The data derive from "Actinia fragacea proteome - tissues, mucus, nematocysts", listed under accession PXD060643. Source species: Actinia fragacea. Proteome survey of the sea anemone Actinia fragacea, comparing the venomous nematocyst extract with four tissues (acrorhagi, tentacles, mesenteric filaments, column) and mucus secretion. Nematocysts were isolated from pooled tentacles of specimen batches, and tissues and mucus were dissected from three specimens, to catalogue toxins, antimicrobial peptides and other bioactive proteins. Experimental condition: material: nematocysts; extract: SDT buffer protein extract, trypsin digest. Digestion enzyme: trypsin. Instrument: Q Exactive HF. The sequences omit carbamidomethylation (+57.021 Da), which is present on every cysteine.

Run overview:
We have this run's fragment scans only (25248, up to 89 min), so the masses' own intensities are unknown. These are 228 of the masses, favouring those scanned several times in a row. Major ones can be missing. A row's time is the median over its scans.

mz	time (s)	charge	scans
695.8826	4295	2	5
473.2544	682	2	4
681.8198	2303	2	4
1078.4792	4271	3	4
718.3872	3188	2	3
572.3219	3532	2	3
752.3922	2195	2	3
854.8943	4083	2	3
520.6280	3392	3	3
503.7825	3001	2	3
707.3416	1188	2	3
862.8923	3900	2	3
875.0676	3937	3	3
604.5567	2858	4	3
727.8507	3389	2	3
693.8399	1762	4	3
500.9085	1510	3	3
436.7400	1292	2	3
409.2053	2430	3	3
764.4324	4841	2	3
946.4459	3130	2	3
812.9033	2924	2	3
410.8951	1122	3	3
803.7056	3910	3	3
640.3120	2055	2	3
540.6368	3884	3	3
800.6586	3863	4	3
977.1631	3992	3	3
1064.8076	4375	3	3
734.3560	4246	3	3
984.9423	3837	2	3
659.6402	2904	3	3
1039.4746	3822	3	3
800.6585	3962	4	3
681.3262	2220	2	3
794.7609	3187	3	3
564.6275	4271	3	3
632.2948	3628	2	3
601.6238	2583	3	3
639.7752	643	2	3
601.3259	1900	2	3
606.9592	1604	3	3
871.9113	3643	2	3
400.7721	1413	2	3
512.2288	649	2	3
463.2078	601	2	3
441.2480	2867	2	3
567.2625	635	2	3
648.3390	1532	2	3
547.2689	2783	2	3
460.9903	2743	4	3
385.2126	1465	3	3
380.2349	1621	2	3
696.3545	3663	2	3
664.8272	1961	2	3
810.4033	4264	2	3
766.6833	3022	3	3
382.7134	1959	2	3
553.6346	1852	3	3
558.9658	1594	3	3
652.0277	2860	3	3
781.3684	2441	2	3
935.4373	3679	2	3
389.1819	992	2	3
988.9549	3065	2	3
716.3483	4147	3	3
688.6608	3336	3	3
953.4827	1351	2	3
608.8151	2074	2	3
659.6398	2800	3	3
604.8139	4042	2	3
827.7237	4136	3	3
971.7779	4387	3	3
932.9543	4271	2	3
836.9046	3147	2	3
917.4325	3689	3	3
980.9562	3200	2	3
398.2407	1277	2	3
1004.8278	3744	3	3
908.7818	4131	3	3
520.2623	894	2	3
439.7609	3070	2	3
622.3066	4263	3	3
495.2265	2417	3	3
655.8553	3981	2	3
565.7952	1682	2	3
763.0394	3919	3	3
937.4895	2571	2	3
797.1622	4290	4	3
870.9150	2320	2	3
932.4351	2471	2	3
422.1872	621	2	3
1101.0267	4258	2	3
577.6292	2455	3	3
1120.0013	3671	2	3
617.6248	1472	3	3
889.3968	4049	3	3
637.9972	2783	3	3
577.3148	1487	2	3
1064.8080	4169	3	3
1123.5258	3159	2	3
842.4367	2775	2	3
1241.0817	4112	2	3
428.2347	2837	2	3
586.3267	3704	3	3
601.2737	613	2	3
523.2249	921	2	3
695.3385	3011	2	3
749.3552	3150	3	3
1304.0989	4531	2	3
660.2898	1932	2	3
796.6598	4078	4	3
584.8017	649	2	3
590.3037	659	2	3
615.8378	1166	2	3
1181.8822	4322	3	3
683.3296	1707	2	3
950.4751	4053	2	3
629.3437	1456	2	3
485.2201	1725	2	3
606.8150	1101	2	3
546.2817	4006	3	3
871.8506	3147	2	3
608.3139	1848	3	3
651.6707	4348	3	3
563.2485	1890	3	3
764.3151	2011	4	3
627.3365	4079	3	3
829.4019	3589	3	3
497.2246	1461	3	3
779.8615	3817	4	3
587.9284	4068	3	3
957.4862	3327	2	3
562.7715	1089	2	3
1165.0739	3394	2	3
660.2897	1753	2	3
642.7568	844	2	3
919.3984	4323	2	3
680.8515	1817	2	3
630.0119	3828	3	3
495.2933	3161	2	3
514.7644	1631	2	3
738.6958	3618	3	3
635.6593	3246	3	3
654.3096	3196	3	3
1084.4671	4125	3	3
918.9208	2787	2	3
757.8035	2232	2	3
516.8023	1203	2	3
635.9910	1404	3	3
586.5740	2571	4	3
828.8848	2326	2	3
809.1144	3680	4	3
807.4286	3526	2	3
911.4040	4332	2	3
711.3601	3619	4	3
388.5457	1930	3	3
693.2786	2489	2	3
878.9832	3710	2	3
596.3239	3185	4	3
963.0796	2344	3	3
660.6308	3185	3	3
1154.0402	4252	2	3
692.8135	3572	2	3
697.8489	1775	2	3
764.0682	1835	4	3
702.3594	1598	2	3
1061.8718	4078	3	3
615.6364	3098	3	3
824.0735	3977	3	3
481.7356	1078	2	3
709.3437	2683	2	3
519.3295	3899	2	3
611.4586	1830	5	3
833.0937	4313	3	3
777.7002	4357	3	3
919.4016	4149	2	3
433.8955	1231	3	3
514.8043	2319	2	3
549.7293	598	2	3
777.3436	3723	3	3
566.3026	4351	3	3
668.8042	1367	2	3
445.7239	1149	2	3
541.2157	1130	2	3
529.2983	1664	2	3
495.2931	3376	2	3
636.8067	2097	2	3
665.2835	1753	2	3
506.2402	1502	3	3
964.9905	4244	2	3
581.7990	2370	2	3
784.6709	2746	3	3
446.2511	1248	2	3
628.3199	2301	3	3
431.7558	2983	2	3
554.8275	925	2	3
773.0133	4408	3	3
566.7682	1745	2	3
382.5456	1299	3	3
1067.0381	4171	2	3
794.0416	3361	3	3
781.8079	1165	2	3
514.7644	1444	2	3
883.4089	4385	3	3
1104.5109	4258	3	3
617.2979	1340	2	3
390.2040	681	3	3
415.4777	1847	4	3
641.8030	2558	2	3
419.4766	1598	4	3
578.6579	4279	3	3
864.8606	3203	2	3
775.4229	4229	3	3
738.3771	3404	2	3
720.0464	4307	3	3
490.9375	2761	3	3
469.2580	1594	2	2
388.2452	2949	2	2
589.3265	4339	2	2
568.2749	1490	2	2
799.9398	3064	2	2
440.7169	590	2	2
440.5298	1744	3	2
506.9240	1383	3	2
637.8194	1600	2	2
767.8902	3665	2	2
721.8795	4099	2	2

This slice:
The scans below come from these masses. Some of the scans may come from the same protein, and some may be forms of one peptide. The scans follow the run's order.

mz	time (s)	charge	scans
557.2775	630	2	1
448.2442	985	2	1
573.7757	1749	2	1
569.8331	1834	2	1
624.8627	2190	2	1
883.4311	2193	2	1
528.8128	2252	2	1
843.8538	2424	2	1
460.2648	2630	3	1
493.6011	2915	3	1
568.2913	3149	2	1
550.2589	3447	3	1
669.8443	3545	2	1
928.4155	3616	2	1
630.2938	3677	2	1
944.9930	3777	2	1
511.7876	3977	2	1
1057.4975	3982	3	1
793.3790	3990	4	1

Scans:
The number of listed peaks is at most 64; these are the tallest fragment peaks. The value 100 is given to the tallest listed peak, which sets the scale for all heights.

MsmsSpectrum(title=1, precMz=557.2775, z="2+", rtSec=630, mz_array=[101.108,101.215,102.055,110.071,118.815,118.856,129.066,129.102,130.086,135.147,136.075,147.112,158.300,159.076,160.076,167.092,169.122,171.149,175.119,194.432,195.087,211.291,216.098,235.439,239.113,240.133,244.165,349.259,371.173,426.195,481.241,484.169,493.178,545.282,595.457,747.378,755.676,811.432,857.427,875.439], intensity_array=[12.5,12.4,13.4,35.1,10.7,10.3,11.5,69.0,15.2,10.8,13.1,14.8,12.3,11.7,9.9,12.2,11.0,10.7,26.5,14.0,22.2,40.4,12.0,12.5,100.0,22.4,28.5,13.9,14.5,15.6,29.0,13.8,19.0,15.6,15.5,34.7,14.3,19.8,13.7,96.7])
Ranking:
- THQTTPCLR	0.75
Source protein: Uncharacterized protein LOC116286842 (LOC116286842, A0A6P8GYK1, Actinia tenebrosa), if the peptide is right
Peaks accounted for: 110.071 is imm H, 175.119 is y(1), 239.113 is b(2), 371.173 is int(PCL), 545.282 is y(4), 747.378 is y(6), 857.427 is y(7)-H2O, 875.439 is y(7)

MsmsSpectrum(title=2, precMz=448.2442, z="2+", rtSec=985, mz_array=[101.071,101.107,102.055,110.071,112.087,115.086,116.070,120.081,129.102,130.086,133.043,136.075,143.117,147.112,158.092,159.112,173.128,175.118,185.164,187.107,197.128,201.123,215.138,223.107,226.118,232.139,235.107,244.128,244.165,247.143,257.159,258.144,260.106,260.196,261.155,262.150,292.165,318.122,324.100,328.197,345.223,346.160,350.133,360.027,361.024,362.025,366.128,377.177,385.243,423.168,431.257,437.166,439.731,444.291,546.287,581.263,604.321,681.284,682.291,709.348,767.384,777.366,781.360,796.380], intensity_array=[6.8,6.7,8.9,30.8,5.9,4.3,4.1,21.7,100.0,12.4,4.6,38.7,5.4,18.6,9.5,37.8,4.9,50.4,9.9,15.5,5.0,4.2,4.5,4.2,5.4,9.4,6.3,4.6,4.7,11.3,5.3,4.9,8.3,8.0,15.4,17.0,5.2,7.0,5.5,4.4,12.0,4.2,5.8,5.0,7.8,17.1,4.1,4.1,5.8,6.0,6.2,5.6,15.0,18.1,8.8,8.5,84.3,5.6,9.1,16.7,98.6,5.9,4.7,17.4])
Ranking:
- KYCVLGR	0.99
Source protein: Large ribosomal subunit protein uL13 (LOC116306645, A0A6P8IZI8, Actinia tenebrosa)
Peaks accounted for: 101.107 is a(1), 112.087 is imm R-NH3, 133.043 is imm C(cam), 136.075 is imm Y, 158.092 is y(1)-NH3, 175.118 is y(1), 232.139 is y(2), 292.165 is b(2), 328.197 is y(3)-NH3, 345.223 is y(3), 423.168 is int(YCV), 439.731 is p-NH3++, 444.291 is y(4), 604.321 is y(5), 767.384 is y(6)

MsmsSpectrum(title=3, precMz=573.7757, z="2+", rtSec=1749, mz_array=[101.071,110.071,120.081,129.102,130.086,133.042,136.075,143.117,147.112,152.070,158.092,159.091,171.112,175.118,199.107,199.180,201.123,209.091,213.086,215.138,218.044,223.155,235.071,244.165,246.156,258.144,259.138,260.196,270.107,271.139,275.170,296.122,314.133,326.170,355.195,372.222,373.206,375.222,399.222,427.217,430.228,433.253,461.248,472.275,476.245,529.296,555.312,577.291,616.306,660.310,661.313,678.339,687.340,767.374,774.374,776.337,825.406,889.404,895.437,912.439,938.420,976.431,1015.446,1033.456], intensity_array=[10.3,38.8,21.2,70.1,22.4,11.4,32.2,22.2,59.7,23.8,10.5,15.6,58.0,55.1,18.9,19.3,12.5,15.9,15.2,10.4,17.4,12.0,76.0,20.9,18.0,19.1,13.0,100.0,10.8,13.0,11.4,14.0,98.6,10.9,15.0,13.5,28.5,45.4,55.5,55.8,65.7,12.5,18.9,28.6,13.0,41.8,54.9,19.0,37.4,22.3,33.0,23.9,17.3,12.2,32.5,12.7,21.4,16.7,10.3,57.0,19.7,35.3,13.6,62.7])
Ranking:
- LGSDSAWGPEK	0.99
Source protein: Uncharacterized protein LOC116286842 (LOC116286842, A0A6P8GYK1, Actinia tenebrosa)
Peaks accounted for: 129.102 is y(1)-H2O, 130.086 is y(1)-NH3, 143.117 is a(2), 147.112 is y(1), 159.091 is imm W, 171.112 is b(2), 258.144 is b(3), 355.195 is y(3)-H2O, 373.206 is y(3), 430.228 is y(4), 616.306 is y(5), 687.340 is y(6), 774.374 is y(7), 889.404 is y(8), 976.431 is y(9), 1015.446 is y(10)-H2O, 1033.456 is y(10)

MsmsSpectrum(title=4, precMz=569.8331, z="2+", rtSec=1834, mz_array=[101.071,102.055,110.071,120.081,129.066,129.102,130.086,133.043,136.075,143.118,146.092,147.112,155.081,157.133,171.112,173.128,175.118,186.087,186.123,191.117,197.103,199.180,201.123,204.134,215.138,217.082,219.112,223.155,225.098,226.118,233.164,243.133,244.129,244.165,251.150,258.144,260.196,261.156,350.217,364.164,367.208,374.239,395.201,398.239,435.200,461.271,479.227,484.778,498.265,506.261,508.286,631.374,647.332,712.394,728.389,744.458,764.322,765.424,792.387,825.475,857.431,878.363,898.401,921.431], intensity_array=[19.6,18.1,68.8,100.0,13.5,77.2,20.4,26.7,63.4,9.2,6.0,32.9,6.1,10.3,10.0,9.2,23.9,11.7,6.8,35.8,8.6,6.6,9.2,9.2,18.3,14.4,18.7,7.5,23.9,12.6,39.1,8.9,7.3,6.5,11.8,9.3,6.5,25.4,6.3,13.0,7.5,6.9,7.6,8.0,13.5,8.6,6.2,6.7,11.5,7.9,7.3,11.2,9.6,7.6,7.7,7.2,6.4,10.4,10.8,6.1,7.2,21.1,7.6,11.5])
Ranking:
- GLSHLTGVLNK	0.99
Source protein: F-actin-uncapping protein LRRC16A-like isoform X1 (LOC116297813, A0A6P8I388, Actinia tenebrosa)
Peaks accounted for: 110.071 is imm H, 129.102 is y(1)-H2O, 130.086 is y(1)-NH3, 143.118 is a(2), 147.112 is y(1), 171.112 is b(2), 244.129 is y(2)-NH3, 258.144 is b(3), 261.156 is y(2), 367.208 is a(4), 374.239 is y(3), 395.201 is b(4), 484.778 is y(9)++, 508.286 is b(5), 631.374 is y(6), 744.458 is y(7), 765.424 is b(8)
Likely also present: LFNDDVACGK (2+), giving 204.134 is y(2), 364.164 is y(3), 435.200 is y(4), 764.322 is y(7), 878.363 is y(8)

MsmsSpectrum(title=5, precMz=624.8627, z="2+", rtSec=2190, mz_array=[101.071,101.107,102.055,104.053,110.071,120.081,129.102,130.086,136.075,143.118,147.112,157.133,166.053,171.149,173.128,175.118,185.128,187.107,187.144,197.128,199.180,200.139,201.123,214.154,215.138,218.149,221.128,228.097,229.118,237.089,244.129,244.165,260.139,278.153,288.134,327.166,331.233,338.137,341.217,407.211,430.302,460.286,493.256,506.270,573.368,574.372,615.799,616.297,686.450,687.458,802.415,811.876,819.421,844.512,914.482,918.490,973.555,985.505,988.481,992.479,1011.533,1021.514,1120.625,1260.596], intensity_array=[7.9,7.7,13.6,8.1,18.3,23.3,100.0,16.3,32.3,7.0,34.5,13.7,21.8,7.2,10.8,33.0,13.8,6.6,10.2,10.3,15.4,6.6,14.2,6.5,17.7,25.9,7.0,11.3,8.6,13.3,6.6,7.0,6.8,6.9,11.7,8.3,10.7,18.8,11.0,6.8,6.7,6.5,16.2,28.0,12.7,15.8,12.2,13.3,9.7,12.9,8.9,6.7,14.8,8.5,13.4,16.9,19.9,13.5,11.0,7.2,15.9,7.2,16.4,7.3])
Ranking:
- KFEEVSVVIAK	0.99
Source protein: F-actin-uncapping protein LRRC16A-like isoform X1 (LOC116297813, A0A6P8I388, Actinia tenebrosa)
Peaks accounted for: 101.107 is a(1), 102.055 is imm E, 120.081 is imm F, 129.102 is y(1)-H2O, 130.086 is y(1)-NH3, 147.112 is y(1), 200.139 is y(2)-H2O, 201.123 is y(2)-NH3, 218.149 is y(2), 331.233 is y(3), 430.302 is y(4), 616.297 is b(5)-NH3, 819.421 is b(7), 844.512 is y(8), 918.490 is b(8), 973.555 is y(9), 1120.625 is y(10)

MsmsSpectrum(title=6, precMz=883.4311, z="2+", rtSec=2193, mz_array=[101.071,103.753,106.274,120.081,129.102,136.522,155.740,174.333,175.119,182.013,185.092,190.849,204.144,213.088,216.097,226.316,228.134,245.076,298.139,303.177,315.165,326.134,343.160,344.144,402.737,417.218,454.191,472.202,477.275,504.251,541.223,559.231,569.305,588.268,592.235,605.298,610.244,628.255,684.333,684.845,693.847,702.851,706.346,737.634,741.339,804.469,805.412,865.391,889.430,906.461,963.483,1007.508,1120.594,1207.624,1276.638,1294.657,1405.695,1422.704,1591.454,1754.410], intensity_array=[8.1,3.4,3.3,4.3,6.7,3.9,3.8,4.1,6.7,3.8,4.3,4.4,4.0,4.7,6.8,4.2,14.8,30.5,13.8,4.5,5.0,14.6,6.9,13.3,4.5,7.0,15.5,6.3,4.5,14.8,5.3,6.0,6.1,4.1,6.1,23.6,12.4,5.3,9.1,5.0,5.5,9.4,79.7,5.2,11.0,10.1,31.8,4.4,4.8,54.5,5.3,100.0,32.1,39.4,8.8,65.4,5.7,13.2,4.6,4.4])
Ranking:
- EDVQSSLTTVTTSNQR	0.99
Source protein: F-actin-uncapping protein LRRC16A-like isoform X1 (LOC116297813, A0A6P8I388, Actinia tenebrosa)
Peaks accounted for: 101.071 is imm Q, 175.119 is y(1), 216.097 is int(QS), 228.134 is int(VQ), 245.076 is b(2), 303.177 is y(2), 315.165 is int(VQS), 326.134 is b(3)-H2O, 343.160 is int(DVQ), 344.144 is b(3), 417.218 is y(3), 454.191 is b(4)-H2O, 472.202 is b(4), 504.251 is y(4), 541.223 is b(5)-H2O, 559.231 is b(5), 588.268 is y(5)-NH3, 605.298 is y(5), 628.255 is b(6)-H2O, 702.851 is y(13)-H2O++, 706.346 is y(6), 741.339 is b(7)-H2O, 805.412 is y(7), 889.430 is y(8)-NH3, 906.461 is y(8), 1007.508 is y(9), 1120.594 is y(10), 1207.624 is y(11), 1276.638 is y(12)-H2O, 1294.657 is y(12), 1405.695 is y(13)-NH3, 1422.704 is y(13)

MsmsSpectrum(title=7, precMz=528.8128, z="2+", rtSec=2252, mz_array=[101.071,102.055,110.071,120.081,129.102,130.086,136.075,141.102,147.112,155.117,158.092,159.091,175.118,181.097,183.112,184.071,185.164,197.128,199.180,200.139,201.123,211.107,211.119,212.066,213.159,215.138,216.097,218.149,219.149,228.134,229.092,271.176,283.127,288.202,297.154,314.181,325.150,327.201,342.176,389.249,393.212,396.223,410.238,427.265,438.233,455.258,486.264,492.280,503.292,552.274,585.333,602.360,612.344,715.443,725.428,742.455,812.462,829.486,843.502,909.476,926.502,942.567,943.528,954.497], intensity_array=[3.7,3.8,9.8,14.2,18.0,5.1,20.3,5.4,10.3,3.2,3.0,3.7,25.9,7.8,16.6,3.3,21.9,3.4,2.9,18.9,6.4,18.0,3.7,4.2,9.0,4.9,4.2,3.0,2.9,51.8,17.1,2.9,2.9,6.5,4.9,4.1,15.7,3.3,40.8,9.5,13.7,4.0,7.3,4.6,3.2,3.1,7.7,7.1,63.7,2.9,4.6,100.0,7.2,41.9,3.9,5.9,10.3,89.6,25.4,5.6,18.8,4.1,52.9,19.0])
Ranking:
- INNLVNTLR	0.99
Source protein: F-actin-uncapping protein LRRC16A-like isoform X1 (LOC116297813, A0A6P8I388, Actinia tenebrosa)
Peaks accounted for: 158.092 is y(1)-NH3, 175.118 is y(1), 185.164 is int(LV-CO), 197.128 is int(TL-H2O), 200.139 is a(2), 211.107 is b(2)-NH3, 213.159 is int(LV), 215.138 is int(TL), 216.097 is int(NT), 228.134 is b(2), 229.092 is int(NN), 271.176 is y(2)-NH3, 288.202 is y(2), 314.181 is a(3), 325.150 is b(3)-NH3, 327.201 is int(NLV), 342.176 is b(3), 389.249 is y(3), 427.265 is a(4), 438.233 is b(4)-NH3, 455.258 is b(4), 486.264 is y(4)-NH3, 503.292 is y(4), 585.333 is y(5)-NH3, 602.360 is y(5), 715.443 is y(6), 812.462 is y(7)-NH3, 829.486 is y(7), 926.502 is y(8)-NH3, 943.528 is y(8)

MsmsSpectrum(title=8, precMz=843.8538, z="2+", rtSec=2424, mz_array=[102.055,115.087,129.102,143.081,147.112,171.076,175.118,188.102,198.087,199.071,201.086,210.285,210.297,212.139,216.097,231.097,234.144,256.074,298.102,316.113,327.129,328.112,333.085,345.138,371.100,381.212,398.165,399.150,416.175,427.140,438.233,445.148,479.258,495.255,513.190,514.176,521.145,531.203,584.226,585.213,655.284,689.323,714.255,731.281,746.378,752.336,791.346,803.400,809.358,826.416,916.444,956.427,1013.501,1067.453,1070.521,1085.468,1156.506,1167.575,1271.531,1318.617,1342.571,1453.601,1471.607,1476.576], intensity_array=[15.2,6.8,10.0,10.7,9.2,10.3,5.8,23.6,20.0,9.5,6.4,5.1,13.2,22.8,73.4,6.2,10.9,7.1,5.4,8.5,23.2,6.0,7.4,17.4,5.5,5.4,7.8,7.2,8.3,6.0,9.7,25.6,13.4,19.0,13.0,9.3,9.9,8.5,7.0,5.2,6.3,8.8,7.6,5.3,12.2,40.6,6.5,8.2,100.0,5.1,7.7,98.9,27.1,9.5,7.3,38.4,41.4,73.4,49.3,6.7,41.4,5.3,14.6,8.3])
Ranking:
- NTEADAEFGPCGGFSK	0.99
Source protein: F-actin-uncapping protein LRRC16A-like isoform X1 (LOC116297813, A0A6P8I388, Actinia tenebrosa)
Peaks accounted for: 102.055 is imm E, 129.102 is y(1)-H2O, 147.112 is y(1), 188.102 is a(2), 198.087 is b(2)-H2O, 199.071 is b(2)-NH3, 201.086 is int(EA), 216.097 is b(2), 231.097 is int(TE), 234.144 is y(2), 298.102 is int(EAD-H2O), 316.113 is int(EAD), 327.129 is b(3)-H2O, 328.112 is b(3)-NH3, 345.138 is b(3), 381.212 is y(3), 398.165 is b(4)-H2O, 399.150 is b(4)-NH3, 416.175 is b(4), 438.233 is y(4), 495.255 is y(5), 513.190 is b(5)-H2O, 514.176 is b(5)-NH3, 531.203 is b(5), 584.226 is b(6)-H2O, 585.213 is b(6)-NH3, 655.284 is y(6), 714.255 is b(7)-NH3, 731.281 is b(7), 752.336 is y(7), 791.346 is y(8)-H2O, 809.358 is y(8), 956.427 is y(9), 1067.453 is y(10)-H2O, 1085.468 is y(10), 1156.506 is y(11), 1271.531 is y(12), 1342.571 is y(13), 1453.601 is y(14)-H2O, 1471.607 is y(14)

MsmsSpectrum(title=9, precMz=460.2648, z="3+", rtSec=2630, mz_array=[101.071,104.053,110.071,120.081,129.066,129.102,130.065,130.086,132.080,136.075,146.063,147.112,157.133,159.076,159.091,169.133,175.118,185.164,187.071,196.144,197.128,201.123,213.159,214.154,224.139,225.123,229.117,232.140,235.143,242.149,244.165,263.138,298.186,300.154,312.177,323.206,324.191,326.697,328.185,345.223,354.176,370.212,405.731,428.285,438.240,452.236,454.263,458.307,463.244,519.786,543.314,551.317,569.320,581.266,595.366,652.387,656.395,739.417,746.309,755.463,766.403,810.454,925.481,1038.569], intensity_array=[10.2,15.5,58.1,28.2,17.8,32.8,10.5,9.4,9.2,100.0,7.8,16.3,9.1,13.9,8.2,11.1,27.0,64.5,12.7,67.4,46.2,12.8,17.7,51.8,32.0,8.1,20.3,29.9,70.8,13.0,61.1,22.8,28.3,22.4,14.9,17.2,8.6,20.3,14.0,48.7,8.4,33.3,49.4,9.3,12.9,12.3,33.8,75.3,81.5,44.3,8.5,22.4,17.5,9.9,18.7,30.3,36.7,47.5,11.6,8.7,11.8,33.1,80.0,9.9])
Ranking:
- QIVIDASGHLLGR	0.99
Source protein: Large ribosomal subunit protein uL13 (LOC116306645, A0A6P8IZI8, Actinia tenebrosa)
Peaks accounted for: 101.071 is a(1), 110.071 is imm H, 159.076 is int(AS), 175.118 is y(1), 185.164 is int(IV-CO), 187.071 is int(DA), 201.123 is int(ID-CO), 213.159 is int(IV), 214.154 is a(2), 224.139 is b(2)-H2O, 225.123 is b(2)-NH3, 229.117 is int(ID), 232.140 is y(2), 242.149 is b(2), 298.186 is y(5)++, 300.154 is int(IDA), 323.206 is b(3)-H2O, 324.191 is b(3)-NH3, 326.697 is y(6)++, 328.185 is int(VID), 345.223 is y(3), 370.212 is y(7)++, 405.731 is y(8)++, 452.236 is b(9)-H2O++, 454.263 is p-H2O+++, 458.307 is y(4), 463.244 is y(9)++, 519.786 is y(10)++, 551.317 is b(5)-H2O, 595.366 is y(5), 652.387 is y(6), 739.417 is y(7), 766.403 is b(8)-H2O, 810.454 is y(8), 925.481 is y(9), 1038.569 is y(10)

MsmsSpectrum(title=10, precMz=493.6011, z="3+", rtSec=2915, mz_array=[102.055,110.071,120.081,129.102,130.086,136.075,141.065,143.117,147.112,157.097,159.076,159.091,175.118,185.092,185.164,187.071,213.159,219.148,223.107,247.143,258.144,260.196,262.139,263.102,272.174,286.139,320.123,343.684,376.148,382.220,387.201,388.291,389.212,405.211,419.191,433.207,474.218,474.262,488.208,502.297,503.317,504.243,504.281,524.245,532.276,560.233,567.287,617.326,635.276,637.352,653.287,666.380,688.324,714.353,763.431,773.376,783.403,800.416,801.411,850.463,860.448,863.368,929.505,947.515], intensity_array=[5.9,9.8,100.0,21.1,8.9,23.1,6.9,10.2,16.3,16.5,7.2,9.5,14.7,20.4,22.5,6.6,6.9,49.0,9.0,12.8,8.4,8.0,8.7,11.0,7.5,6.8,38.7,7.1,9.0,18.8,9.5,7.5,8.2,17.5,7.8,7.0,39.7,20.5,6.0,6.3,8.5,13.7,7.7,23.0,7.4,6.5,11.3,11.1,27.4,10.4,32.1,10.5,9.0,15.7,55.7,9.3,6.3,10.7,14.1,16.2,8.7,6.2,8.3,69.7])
Ranking:
- VFDGIPSPYDKIK	0.99
Source protein: Large ribosomal subunit protein uL13 (LOC116306645, A0A6P8IZI8, Actinia tenebrosa)
Peaks accounted for: 120.081 is imm F, 129.102 is y(1)-H2O, 130.086 is y(1)-NH3, 136.075 is imm Y, 147.112 is y(1), 157.097 is int(PS-CO), 185.092 is int(PS), 219.148 is a(2), 247.143 is b(2), 260.196 is y(2), 263.102 is int(FD), 286.139 is int(DGI), 320.123 is int(FDG), 376.148 is int(PYD), 382.220 is y(6)++, 388.291 is y(3), 419.191 is b(4), 433.207 is int(FDGI), 474.262 is y(8)++, 503.317 is y(4), 504.243 is int(PYDK), 504.281 is a(5), 532.276 is b(5), 560.233 is int(PSPYD), 617.326 is int(PYDKI), 666.380 is y(5), 688.324 is int(PSPYDK), 763.431 is y(6), 850.463 is y(7), 929.505 is y(8)-H2O, 947.515 is y(8)

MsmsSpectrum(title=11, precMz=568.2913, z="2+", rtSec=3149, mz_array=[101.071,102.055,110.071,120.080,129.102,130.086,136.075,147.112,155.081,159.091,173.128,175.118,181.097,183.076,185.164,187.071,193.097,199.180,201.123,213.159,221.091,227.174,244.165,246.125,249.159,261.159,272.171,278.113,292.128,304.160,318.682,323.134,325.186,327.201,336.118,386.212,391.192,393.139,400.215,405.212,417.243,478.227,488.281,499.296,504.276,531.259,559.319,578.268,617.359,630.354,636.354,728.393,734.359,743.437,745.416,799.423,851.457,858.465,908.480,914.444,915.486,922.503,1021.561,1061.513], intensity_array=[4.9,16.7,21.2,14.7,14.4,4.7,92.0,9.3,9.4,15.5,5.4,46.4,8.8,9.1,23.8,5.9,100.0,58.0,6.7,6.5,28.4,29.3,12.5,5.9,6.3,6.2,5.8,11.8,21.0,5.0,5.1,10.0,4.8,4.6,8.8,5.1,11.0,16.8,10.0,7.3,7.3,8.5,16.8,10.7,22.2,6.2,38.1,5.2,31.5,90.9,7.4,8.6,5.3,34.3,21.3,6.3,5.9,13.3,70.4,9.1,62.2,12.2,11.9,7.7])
Ranking:
- GYGDIAAALER	0.99
Source protein: F-actin-uncapping protein LRRC16A-like isoform X1 (LOC116297813, A0A6P8I388, Actinia tenebrosa)
Peaks accounted for: 102.055 is imm E, 136.075 is imm Y, 175.118 is y(1), 193.097 is a(2), 221.091 is b(2), 278.113 is b(3), 304.160 is y(2), 327.201 is int(IAAA), 336.118 is int(YGD), 393.139 is b(4), 400.215 is y(3)-NH3, 417.243 is y(3), 488.281 is y(4), 531.259 is y(10)-NH3++, 559.319 is y(5), 630.354 is y(6), 743.437 is y(7), 858.465 is y(8), 915.486 is y(9), 1061.513 is y(10)-NH3

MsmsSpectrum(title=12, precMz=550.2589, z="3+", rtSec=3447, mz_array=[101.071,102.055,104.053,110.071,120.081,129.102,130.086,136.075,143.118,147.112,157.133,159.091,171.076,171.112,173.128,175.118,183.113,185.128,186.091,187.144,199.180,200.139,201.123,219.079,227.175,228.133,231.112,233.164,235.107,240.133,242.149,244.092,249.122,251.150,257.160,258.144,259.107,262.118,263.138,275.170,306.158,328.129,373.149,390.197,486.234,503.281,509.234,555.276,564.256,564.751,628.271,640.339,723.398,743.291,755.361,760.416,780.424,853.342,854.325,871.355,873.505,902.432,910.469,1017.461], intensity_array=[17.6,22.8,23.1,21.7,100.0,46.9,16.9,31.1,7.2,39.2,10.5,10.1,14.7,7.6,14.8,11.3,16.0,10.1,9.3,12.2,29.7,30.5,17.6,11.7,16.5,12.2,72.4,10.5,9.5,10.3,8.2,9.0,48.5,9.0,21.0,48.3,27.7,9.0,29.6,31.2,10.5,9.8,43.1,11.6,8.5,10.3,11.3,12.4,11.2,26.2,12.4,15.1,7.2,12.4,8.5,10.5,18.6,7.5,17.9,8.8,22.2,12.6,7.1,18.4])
Ranking:
- EFNLQDFDHLDQK	0.99
Source protein: F-actin-uncapping protein LRRC16A-like isoform X1 (LOC116297813, A0A6P8I388, Actinia tenebrosa)
Peaks accounted for: 101.071 is imm Q, 102.055 is a(1), 110.071 is imm H, 120.081 is imm F, 129.102 is y(1)-H2O, 130.086 is y(1)-NH3, 147.112 is y(1), 200.139 is int(NL-CO), 228.133 is int(NL), 242.149 is int(LQ), 244.092 is int(QD), 249.122 is a(2), 251.150 is int(HL), 257.160 is y(2)-H2O, 258.144 is y(2)-NH3, 259.107 is b(2)-H2O, 262.118 is int(FN), 275.170 is y(2), 373.149 is b(3)-H2O, 390.197 is y(3), 486.234 is b(4)-H2O, 503.281 is y(4), 509.234 is y(8)++, 564.256 is y(9)-H2O++, 640.339 is y(5), 755.361 is y(6), 902.432 is y(7), 1017.461 is y(8)

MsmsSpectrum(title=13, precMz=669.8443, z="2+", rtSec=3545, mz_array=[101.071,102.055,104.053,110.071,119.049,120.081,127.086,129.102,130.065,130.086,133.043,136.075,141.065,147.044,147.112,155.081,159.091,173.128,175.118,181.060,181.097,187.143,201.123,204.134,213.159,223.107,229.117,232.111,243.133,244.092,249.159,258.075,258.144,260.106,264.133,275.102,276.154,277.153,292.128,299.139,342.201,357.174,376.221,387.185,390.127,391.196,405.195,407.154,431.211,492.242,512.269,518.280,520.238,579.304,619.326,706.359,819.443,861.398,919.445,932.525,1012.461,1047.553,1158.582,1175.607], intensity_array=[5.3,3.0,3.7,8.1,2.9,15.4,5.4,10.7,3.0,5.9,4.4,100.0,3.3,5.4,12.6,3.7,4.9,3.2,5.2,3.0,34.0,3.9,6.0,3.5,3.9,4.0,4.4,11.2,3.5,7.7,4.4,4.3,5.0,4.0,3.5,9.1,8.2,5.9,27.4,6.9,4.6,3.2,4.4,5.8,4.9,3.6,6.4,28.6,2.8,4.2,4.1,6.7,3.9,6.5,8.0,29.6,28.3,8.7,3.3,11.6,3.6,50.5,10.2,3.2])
Ranking:
- YQDILSTLEEK	0.99
Source protein: Large ribosomal subunit protein uL13 (LOC116306645, A0A6P8IZI8, Actinia tenebrosa)
Peaks accounted for: 101.071 is imm Q, 102.055 is imm E, 129.102 is y(1)-H2O, 130.086 is y(1)-NH3, 136.075 is imm Y, 147.112 is y(1), 173.128 is int(LS-CO), 201.123 is int(LS), 229.117 is int(DI), 243.133 is int(LE), 244.092 is int(QD), 258.144 is y(2)-H2O, 264.133 is a(2), 275.102 is b(2)-NH3, 276.154 is y(2), 292.128 is b(2), 342.201 is int(DIL), 357.174 is int(QDI), 387.185 is y(3)-H2O, 390.127 is b(3)-NH3, 405.195 is y(3), 407.154 is b(3), 431.211 is int(STLE), 492.242 is a(4), 518.280 is y(4), 520.238 is b(4), 579.304 is y(10)-H2O++, 619.326 is y(5), 706.359 is y(6), 819.443 is y(7), 932.525 is y(8), 1047.553 is y(9), 1158.582 is y(10)-NH3, 1175.607 is y(10)

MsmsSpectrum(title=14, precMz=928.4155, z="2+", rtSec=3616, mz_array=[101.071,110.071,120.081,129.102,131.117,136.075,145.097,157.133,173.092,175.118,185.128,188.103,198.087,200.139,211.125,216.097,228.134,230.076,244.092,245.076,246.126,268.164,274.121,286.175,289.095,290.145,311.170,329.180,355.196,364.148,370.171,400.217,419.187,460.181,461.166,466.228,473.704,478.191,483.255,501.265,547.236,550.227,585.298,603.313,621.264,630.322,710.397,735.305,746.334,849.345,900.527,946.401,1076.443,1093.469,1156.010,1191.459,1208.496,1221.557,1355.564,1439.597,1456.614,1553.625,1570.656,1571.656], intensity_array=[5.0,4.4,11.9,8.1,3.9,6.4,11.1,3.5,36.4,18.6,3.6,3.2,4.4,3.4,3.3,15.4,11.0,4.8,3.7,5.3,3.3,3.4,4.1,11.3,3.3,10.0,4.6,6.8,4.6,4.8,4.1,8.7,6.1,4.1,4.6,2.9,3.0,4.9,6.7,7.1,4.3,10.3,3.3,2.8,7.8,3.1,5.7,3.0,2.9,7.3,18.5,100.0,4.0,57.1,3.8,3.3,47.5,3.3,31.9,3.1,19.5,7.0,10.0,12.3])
Ranking:
- TALNTFDFPNNAMEDR	0.99
Source protein: F-actin-uncapping protein LRRC16A-like isoform X1 (LOC116297813, A0A6P8I388, Actinia tenebrosa)
Peaks accounted for: 120.081 is imm F, 145.097 is a(2), 157.133 is int(AL-CO), 173.092 is b(2), 175.118 is y(1), 185.128 is int(AL), 188.103 is int(NT-CO), 198.087 is int(NT-H2O), 200.139 is int(LN-CO), 216.097 is int(NT), 228.134 is int(LN), 245.076 is int(ED), 268.164 is b(3)-H2O, 286.175 is b(3), 290.145 is y(2), 311.170 is int(LNT-H2O), 329.180 is int(LNT), 364.148 is int(TFD), 400.217 is b(4), 419.187 is y(3), 473.704 is y(8)++, 478.191 is int(NTFD), 483.255 is b(5)-H2O, 501.265 is b(5), 547.236 is y(9)++, 550.227 is y(4), 621.264 is y(5), 630.322 is b(6)-H2O, 735.305 is y(6), 746.334 is b(7)-NH3, 849.345 is y(7), 946.401 is y(8), 1076.443 is y(9)-NH3, 1093.469 is y(9), 1191.459 is y(10)-NH3, 1208.496 is y(10), 1355.564 is y(11), 1439.597 is y(12)-NH3, 1456.614 is y(12), 1553.625 is y(13)-NH3, 1570.656 is y(13), 1571.656 is y(13) isotope

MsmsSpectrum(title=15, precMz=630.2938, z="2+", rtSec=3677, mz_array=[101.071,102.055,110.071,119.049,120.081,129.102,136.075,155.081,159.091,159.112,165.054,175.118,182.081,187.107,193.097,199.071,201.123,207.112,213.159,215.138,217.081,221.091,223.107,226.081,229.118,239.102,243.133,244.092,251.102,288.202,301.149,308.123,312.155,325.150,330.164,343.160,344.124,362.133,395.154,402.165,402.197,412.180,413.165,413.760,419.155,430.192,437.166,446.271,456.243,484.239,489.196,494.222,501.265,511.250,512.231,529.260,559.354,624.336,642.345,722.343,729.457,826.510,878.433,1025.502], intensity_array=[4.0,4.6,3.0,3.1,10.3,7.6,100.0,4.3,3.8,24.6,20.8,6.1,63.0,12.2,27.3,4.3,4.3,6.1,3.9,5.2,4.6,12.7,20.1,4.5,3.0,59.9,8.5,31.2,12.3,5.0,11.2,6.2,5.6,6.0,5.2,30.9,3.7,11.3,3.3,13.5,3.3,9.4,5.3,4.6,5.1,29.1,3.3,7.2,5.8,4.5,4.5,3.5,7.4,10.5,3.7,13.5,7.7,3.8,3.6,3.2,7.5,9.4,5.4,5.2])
Ranking:
- SVNEVIESYGY	0.99
Source protein: Large ribosomal subunit protein uL13 (LOC116306645, A0A6P8IZI8, Actinia tenebrosa)
Peaks accounted for: 102.055 is imm E, 136.075 is imm Y, 159.112 is a(2), 182.081 is y(1), 187.107 is b(2), 199.071 is int(ES-H2O), 201.123 is int(EV-CO), 213.159 is int(VI), 215.138 is int(IE-CO), 217.081 is int(ES), 221.091 is y(2)-H2O, 223.107 is int(SY-CO), 226.081 is int(NE-H2O), 229.118 is int(EV), 239.102 is y(2), 243.133 is int(IE), 244.092 is int(NE), 251.102 is int(SY), 301.149 is b(3), 308.123 is int(SYG), 312.155 is int(IES-H2O), 325.150 is int(VNE-H2O), 330.164 is int(IES), 343.160 is int(VNE), 402.165 is y(3), 402.197 is a(4), 412.180 is b(4)-H2O, 413.165 is b(4)-NH3, 430.192 is b(4), 437.166 is int(ESYG), 456.243 is int(NEVI), 489.196 is y(4), 501.265 is a(5), 511.250 is b(5)-H2O, 512.231 is b(5)-NH3, 529.260 is b(5), 624.336 is b(6)-H2O, 642.345 is b(6)

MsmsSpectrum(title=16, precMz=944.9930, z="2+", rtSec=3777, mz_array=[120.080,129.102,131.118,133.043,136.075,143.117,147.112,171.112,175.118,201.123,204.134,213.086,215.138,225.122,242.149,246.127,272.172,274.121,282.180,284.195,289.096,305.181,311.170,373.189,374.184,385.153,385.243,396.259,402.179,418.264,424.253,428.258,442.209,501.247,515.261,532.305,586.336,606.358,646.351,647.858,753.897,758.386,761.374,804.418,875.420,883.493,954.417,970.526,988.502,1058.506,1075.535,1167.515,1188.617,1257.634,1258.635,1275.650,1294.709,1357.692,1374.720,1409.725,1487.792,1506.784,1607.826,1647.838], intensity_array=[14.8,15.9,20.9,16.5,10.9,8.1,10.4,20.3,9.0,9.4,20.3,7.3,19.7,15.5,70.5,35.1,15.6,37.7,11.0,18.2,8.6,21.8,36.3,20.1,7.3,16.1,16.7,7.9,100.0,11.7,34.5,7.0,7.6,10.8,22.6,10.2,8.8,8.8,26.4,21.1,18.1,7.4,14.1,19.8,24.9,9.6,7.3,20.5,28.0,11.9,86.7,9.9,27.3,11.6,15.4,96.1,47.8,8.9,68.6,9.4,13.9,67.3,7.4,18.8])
Ranking:
- LQCIVSLSLNDNNLTGK	0.99
Source protein: F-actin-uncapping protein LRRC16A-like isoform X1 (LOC116297813, A0A6P8I388, Actinia tenebrosa)
Peaks accounted for: 129.102 is y(1)-H2O, 133.043 is imm C(cam), 147.112 is y(1), 201.123 is int(SL), 204.134 is y(2), 215.138 is int(LT), 225.122 is b(2)-NH3, 242.149 is b(2), 246.127 is int(CI-CO), 274.121 is int(CI), 289.096 is int(QC), 305.181 is y(3), 373.189 is int(CIV), 374.184 is a(3), 385.153 is b(3)-NH3, 402.179 is b(3), 418.264 is y(4), 501.247 is int(QCIV), 515.261 is b(4), 532.305 is y(5), 646.351 is y(6), 761.374 is y(7), 875.420 is y(8), 988.502 is y(9), 1058.506 is y(10)-NH3, 1075.535 is y(10), 1188.617 is y(11), 1257.634 is y(12)-H2O, 1258.635 is y(12)-NH3, 1275.650 is y(12), 1374.720 is y(13), 1487.792 is y(14), 1647.838 is y(15)

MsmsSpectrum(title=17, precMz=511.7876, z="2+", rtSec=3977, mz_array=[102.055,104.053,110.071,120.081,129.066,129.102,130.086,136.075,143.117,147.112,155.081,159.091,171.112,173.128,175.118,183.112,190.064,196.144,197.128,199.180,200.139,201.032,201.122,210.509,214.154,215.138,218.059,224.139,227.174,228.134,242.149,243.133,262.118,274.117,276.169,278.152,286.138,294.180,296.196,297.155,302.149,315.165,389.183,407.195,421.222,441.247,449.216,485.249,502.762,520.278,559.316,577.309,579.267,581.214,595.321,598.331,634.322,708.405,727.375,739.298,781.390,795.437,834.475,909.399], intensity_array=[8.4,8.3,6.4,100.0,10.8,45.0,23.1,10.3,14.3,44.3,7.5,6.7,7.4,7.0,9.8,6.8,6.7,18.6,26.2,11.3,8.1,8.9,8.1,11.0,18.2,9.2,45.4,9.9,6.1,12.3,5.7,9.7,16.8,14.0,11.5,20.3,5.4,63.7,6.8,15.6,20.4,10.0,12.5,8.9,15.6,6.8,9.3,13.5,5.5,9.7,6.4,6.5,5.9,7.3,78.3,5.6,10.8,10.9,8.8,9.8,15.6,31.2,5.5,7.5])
Ranking:
- GGISLPGFFK	0.99
Source protein: F-actin-uncapping protein LRRC16A-like isoform X1 (LOC116297813, A0A6P8I388, Actinia tenebrosa)
Peaks accounted for: 120.081 is imm F, 129.102 is y(1)-H2O, 130.086 is y(1)-NH3, 143.117 is int(GI-CO), 147.112 is y(1), 155.081 is int(PG), 171.112 is int(GI), 173.128 is int(IS-CO), 183.112 is int(IS-H2O), 200.139 is a(3), 201.122 is int(IS), 228.134 is b(3), 276.169 is y(2)-H2O, 294.180 is y(2), 297.155 is b(4)-H2O, 302.149 is int(PGF), 315.165 is b(4), 441.247 is y(3), 449.216 is int(PGFF), 595.321 is y(5), 708.405 is y(6), 795.437 is y(7)

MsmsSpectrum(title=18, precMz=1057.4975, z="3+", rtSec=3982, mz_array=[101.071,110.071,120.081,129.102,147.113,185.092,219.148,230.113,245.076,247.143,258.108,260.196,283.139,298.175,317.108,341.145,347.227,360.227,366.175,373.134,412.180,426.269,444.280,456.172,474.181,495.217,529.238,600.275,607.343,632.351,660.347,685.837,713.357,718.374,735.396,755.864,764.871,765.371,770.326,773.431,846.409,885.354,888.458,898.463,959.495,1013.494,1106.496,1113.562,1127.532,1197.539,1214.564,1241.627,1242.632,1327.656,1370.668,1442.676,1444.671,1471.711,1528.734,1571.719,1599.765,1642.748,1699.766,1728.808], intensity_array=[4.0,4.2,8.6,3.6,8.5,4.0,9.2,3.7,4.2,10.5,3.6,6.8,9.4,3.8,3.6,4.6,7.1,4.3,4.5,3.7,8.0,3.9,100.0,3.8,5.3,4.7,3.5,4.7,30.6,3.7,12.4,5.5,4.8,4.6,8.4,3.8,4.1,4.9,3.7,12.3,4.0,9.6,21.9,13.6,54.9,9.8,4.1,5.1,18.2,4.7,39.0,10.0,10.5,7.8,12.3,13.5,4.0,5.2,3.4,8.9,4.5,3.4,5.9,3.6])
Ranking:
- FVIYHIDAPGQETGAEDLSNDYQYPSLK	0.90
Source protein: Uncharacterized protein ZK1073.1-like (LOC116302426, A0A6P8IKT5, Actinia tenebrosa)
Peaks accounted for: 101.071 is imm Q, 110.071 is imm H, 120.081 is imm F, 129.102 is y(1)-H2O, 147.113 is y(1), 185.092 is int(PS), 219.148 is a(2), 230.113 is int(TGA), 245.076 is int(ED), 247.143 is b(2), 258.108 is int(QE), 260.196 is y(2), 283.139 is int(PGQ), 298.175 is int(PSL), 317.108 is int(SND), 341.145 is int(DAPG), 347.227 is y(3), 360.227 is b(3), 366.175 is int(HID), 373.134 is int(GAED), 412.180 is int(PGQE), 426.269 is y(4)-H2O, 444.280 is y(4), 529.238 is int(YHID), 607.343 is y(5), 632.351 is a(5), 660.347 is b(5), 685.837 is b(12)++, 718.374 is y(6)-NH3, 735.396 is y(6), 755.864 is b(14)-H2O++, 764.871 is b(14)++, 765.371 is b(14)++ isotope, 773.431 is b(6), 888.458 is b(7), 898.463 is y(7), 959.495 is b(8), 1013.494 is y(8), 1106.496 is y(20)++, 1113.562 is b(10), 1127.532 is y(9), 1197.539 is y(10)-NH3, 1214.564 is y(10), 1241.627 is b(11), 1242.632 is b(11) isotope, 1327.656 is y(11), 1370.668 is b(12), 1442.676 is y(12), 1471.711 is b(13), 1528.734 is b(14), 1571.719 is y(13), 1599.765 is b(15), 1642.748 is y(14), 1699.766 is y(15), 1728.808 is b(16)

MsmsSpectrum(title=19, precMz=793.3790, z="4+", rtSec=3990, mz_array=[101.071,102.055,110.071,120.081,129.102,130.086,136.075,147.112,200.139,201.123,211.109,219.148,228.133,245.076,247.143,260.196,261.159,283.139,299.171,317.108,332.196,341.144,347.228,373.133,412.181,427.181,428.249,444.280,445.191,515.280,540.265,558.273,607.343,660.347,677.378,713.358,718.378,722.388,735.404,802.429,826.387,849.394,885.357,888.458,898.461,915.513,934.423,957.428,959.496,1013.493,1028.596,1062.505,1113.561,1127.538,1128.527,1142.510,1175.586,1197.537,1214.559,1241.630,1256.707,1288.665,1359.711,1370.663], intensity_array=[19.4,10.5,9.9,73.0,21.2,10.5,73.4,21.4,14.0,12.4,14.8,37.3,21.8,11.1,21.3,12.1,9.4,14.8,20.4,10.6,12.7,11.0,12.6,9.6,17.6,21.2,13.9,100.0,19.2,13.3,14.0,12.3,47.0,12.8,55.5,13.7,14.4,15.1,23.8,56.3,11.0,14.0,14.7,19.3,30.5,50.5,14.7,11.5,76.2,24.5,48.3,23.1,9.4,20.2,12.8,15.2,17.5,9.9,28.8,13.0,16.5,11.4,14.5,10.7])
The same neutral mass as scan 18, in a different charge state and at about the same time. Shared peaks include scan 18's y(3), y(4), y(5), y(6), y(7), y(8), y(9) and y(10).
Ranking:
- FVIYHIDAPGQETGAEDLSNDYQYPSLK	0.99
Source protein: Uncharacterized protein ZK1073.1-like (LOC116302426, A0A6P8IKT5, Actinia tenebrosa)
Peaks accounted for: 101.071 is imm Q, 102.055 is imm E, 110.071 is imm H, 120.081 is imm F, 129.102 is y(1)-H2O, 130.086 is y(1)-NH3, 136.075 is imm Y, 147.112 is y(1), 201.123 is int(LS), 219.148 is a(2), 245.076 is int(ED), 247.143 is b(2), 260.196 is y(2), 283.139 is int(PGQ), 317.108 is int(SND), 341.144 is int(DAPG), 347.228 is y(3), 373.133 is int(GAED), 412.181 is int(PGQE), 444.280 is y(4), 445.191 is int(EDLS), 607.343 is y(5), 660.347 is b(5), 718.378 is y(6)-NH3, 735.404 is y(6), 888.458 is b(7), 898.461 is y(7), 959.496 is b(8), 1013.493 is y(8), 1113.561 is b(10), 1127.538 is y(9), 1197.537 is y(10)-NH3, 1214.559 is y(10), 1241.630 is b(11), 1370.663 is b(12)

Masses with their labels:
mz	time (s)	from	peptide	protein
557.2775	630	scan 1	THQTTPCLR (uncertain)	Uncharacterized protein LOC116286842 (A0A6P8GYK1), if the peptide is right
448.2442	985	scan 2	KYCVLGR	Large ribosomal subunit protein uL13 (A0A6P8IZI8)
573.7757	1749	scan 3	LGSDSAWGPEK	Uncharacterized protein LOC116286842 (A0A6P8GYK1)
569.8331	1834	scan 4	GLSHLTGVLNK	F-actin-uncapping protein LRRC16A-like isoform X1 (A0A6P8I388)
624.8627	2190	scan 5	KFEEVSVVIAK	F-actin-uncapping protein LRRC16A-like isoform X1 (A0A6P8I388)
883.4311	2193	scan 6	EDVQSSLTTVTTSNQR	F-actin-uncapping protein LRRC16A-like isoform X1 (A0A6P8I388)
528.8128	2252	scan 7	INNLVNTLR	F-actin-uncapping protein LRRC16A-like isoform X1 (A0A6P8I388)
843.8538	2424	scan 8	NTEADAEFGPCGGFSK	F-actin-uncapping protein LRRC16A-like isoform X1 (A0A6P8I388)
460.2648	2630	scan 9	QIVIDASGHLLGR	Large ribosomal subunit protein uL13 (A0A6P8IZI8)
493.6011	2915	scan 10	VFDGIPSPYDKIK	Large ribosomal subunit protein uL13 (A0A6P8IZI8)
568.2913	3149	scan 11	GYGDIAAALER	F-actin-uncapping protein LRRC16A-like isoform X1 (A0A6P8I388)
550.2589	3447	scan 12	EFNLQDFDHLDQK	F-actin-uncapping protein LRRC16A-like isoform X1 (A0A6P8I388)
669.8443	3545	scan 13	YQDILSTLEEK	Large ribosomal subunit protein uL13 (A0A6P8IZI8)
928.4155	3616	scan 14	TALNTFDFPNNAMEDR	F-actin-uncapping protein LRRC16A-like isoform X1 (A0A6P8I388)
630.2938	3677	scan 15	SVNEVIESYGY	Large ribosomal subunit protein uL13 (A0A6P8IZI8)
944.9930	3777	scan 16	LQCIVSLSLNDNNLTGK	F-actin-uncapping protein LRRC16A-like isoform X1 (A0A6P8I388)
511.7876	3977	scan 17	GGISLPGFFK	F-actin-uncapping protein LRRC16A-like isoform X1 (A0A6P8I388)
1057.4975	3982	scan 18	FVIYHIDAPGQETGAEDLSNDYQYPSLK	Uncharacterized protein ZK1073.1-like (A0A6P8IKT5)
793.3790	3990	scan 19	FVIYHIDAPGQETGAEDLSNDYQYPSLK	Uncharacterized protein ZK1073.1-like (A0A6P8IKT5)

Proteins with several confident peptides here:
- Scans 2, 9, 10, 13 and 15: 5 peptides of Large ribosomal subunit protein uL13 (LOC116306645, A0A6P8IZI8, Actinia tenebrosa). These scans cover residues 6-18, 104-116, 134-140, 149-159 and 191-201 of its 201 residues.
- Scans 4, 5, 6, 7, 8, 11, 12, 14, 16 and 17: 10 peptides of F-actin-uncapping protein LRRC16A-like isoform X1 (LOC116297813, A0A6P8I388, Actinia tenebrosa). These scans cover residues 144-168, 200-212, 283-326, 629-639, 803-818, 961-971 and 1119-1128 of its 1673 residues.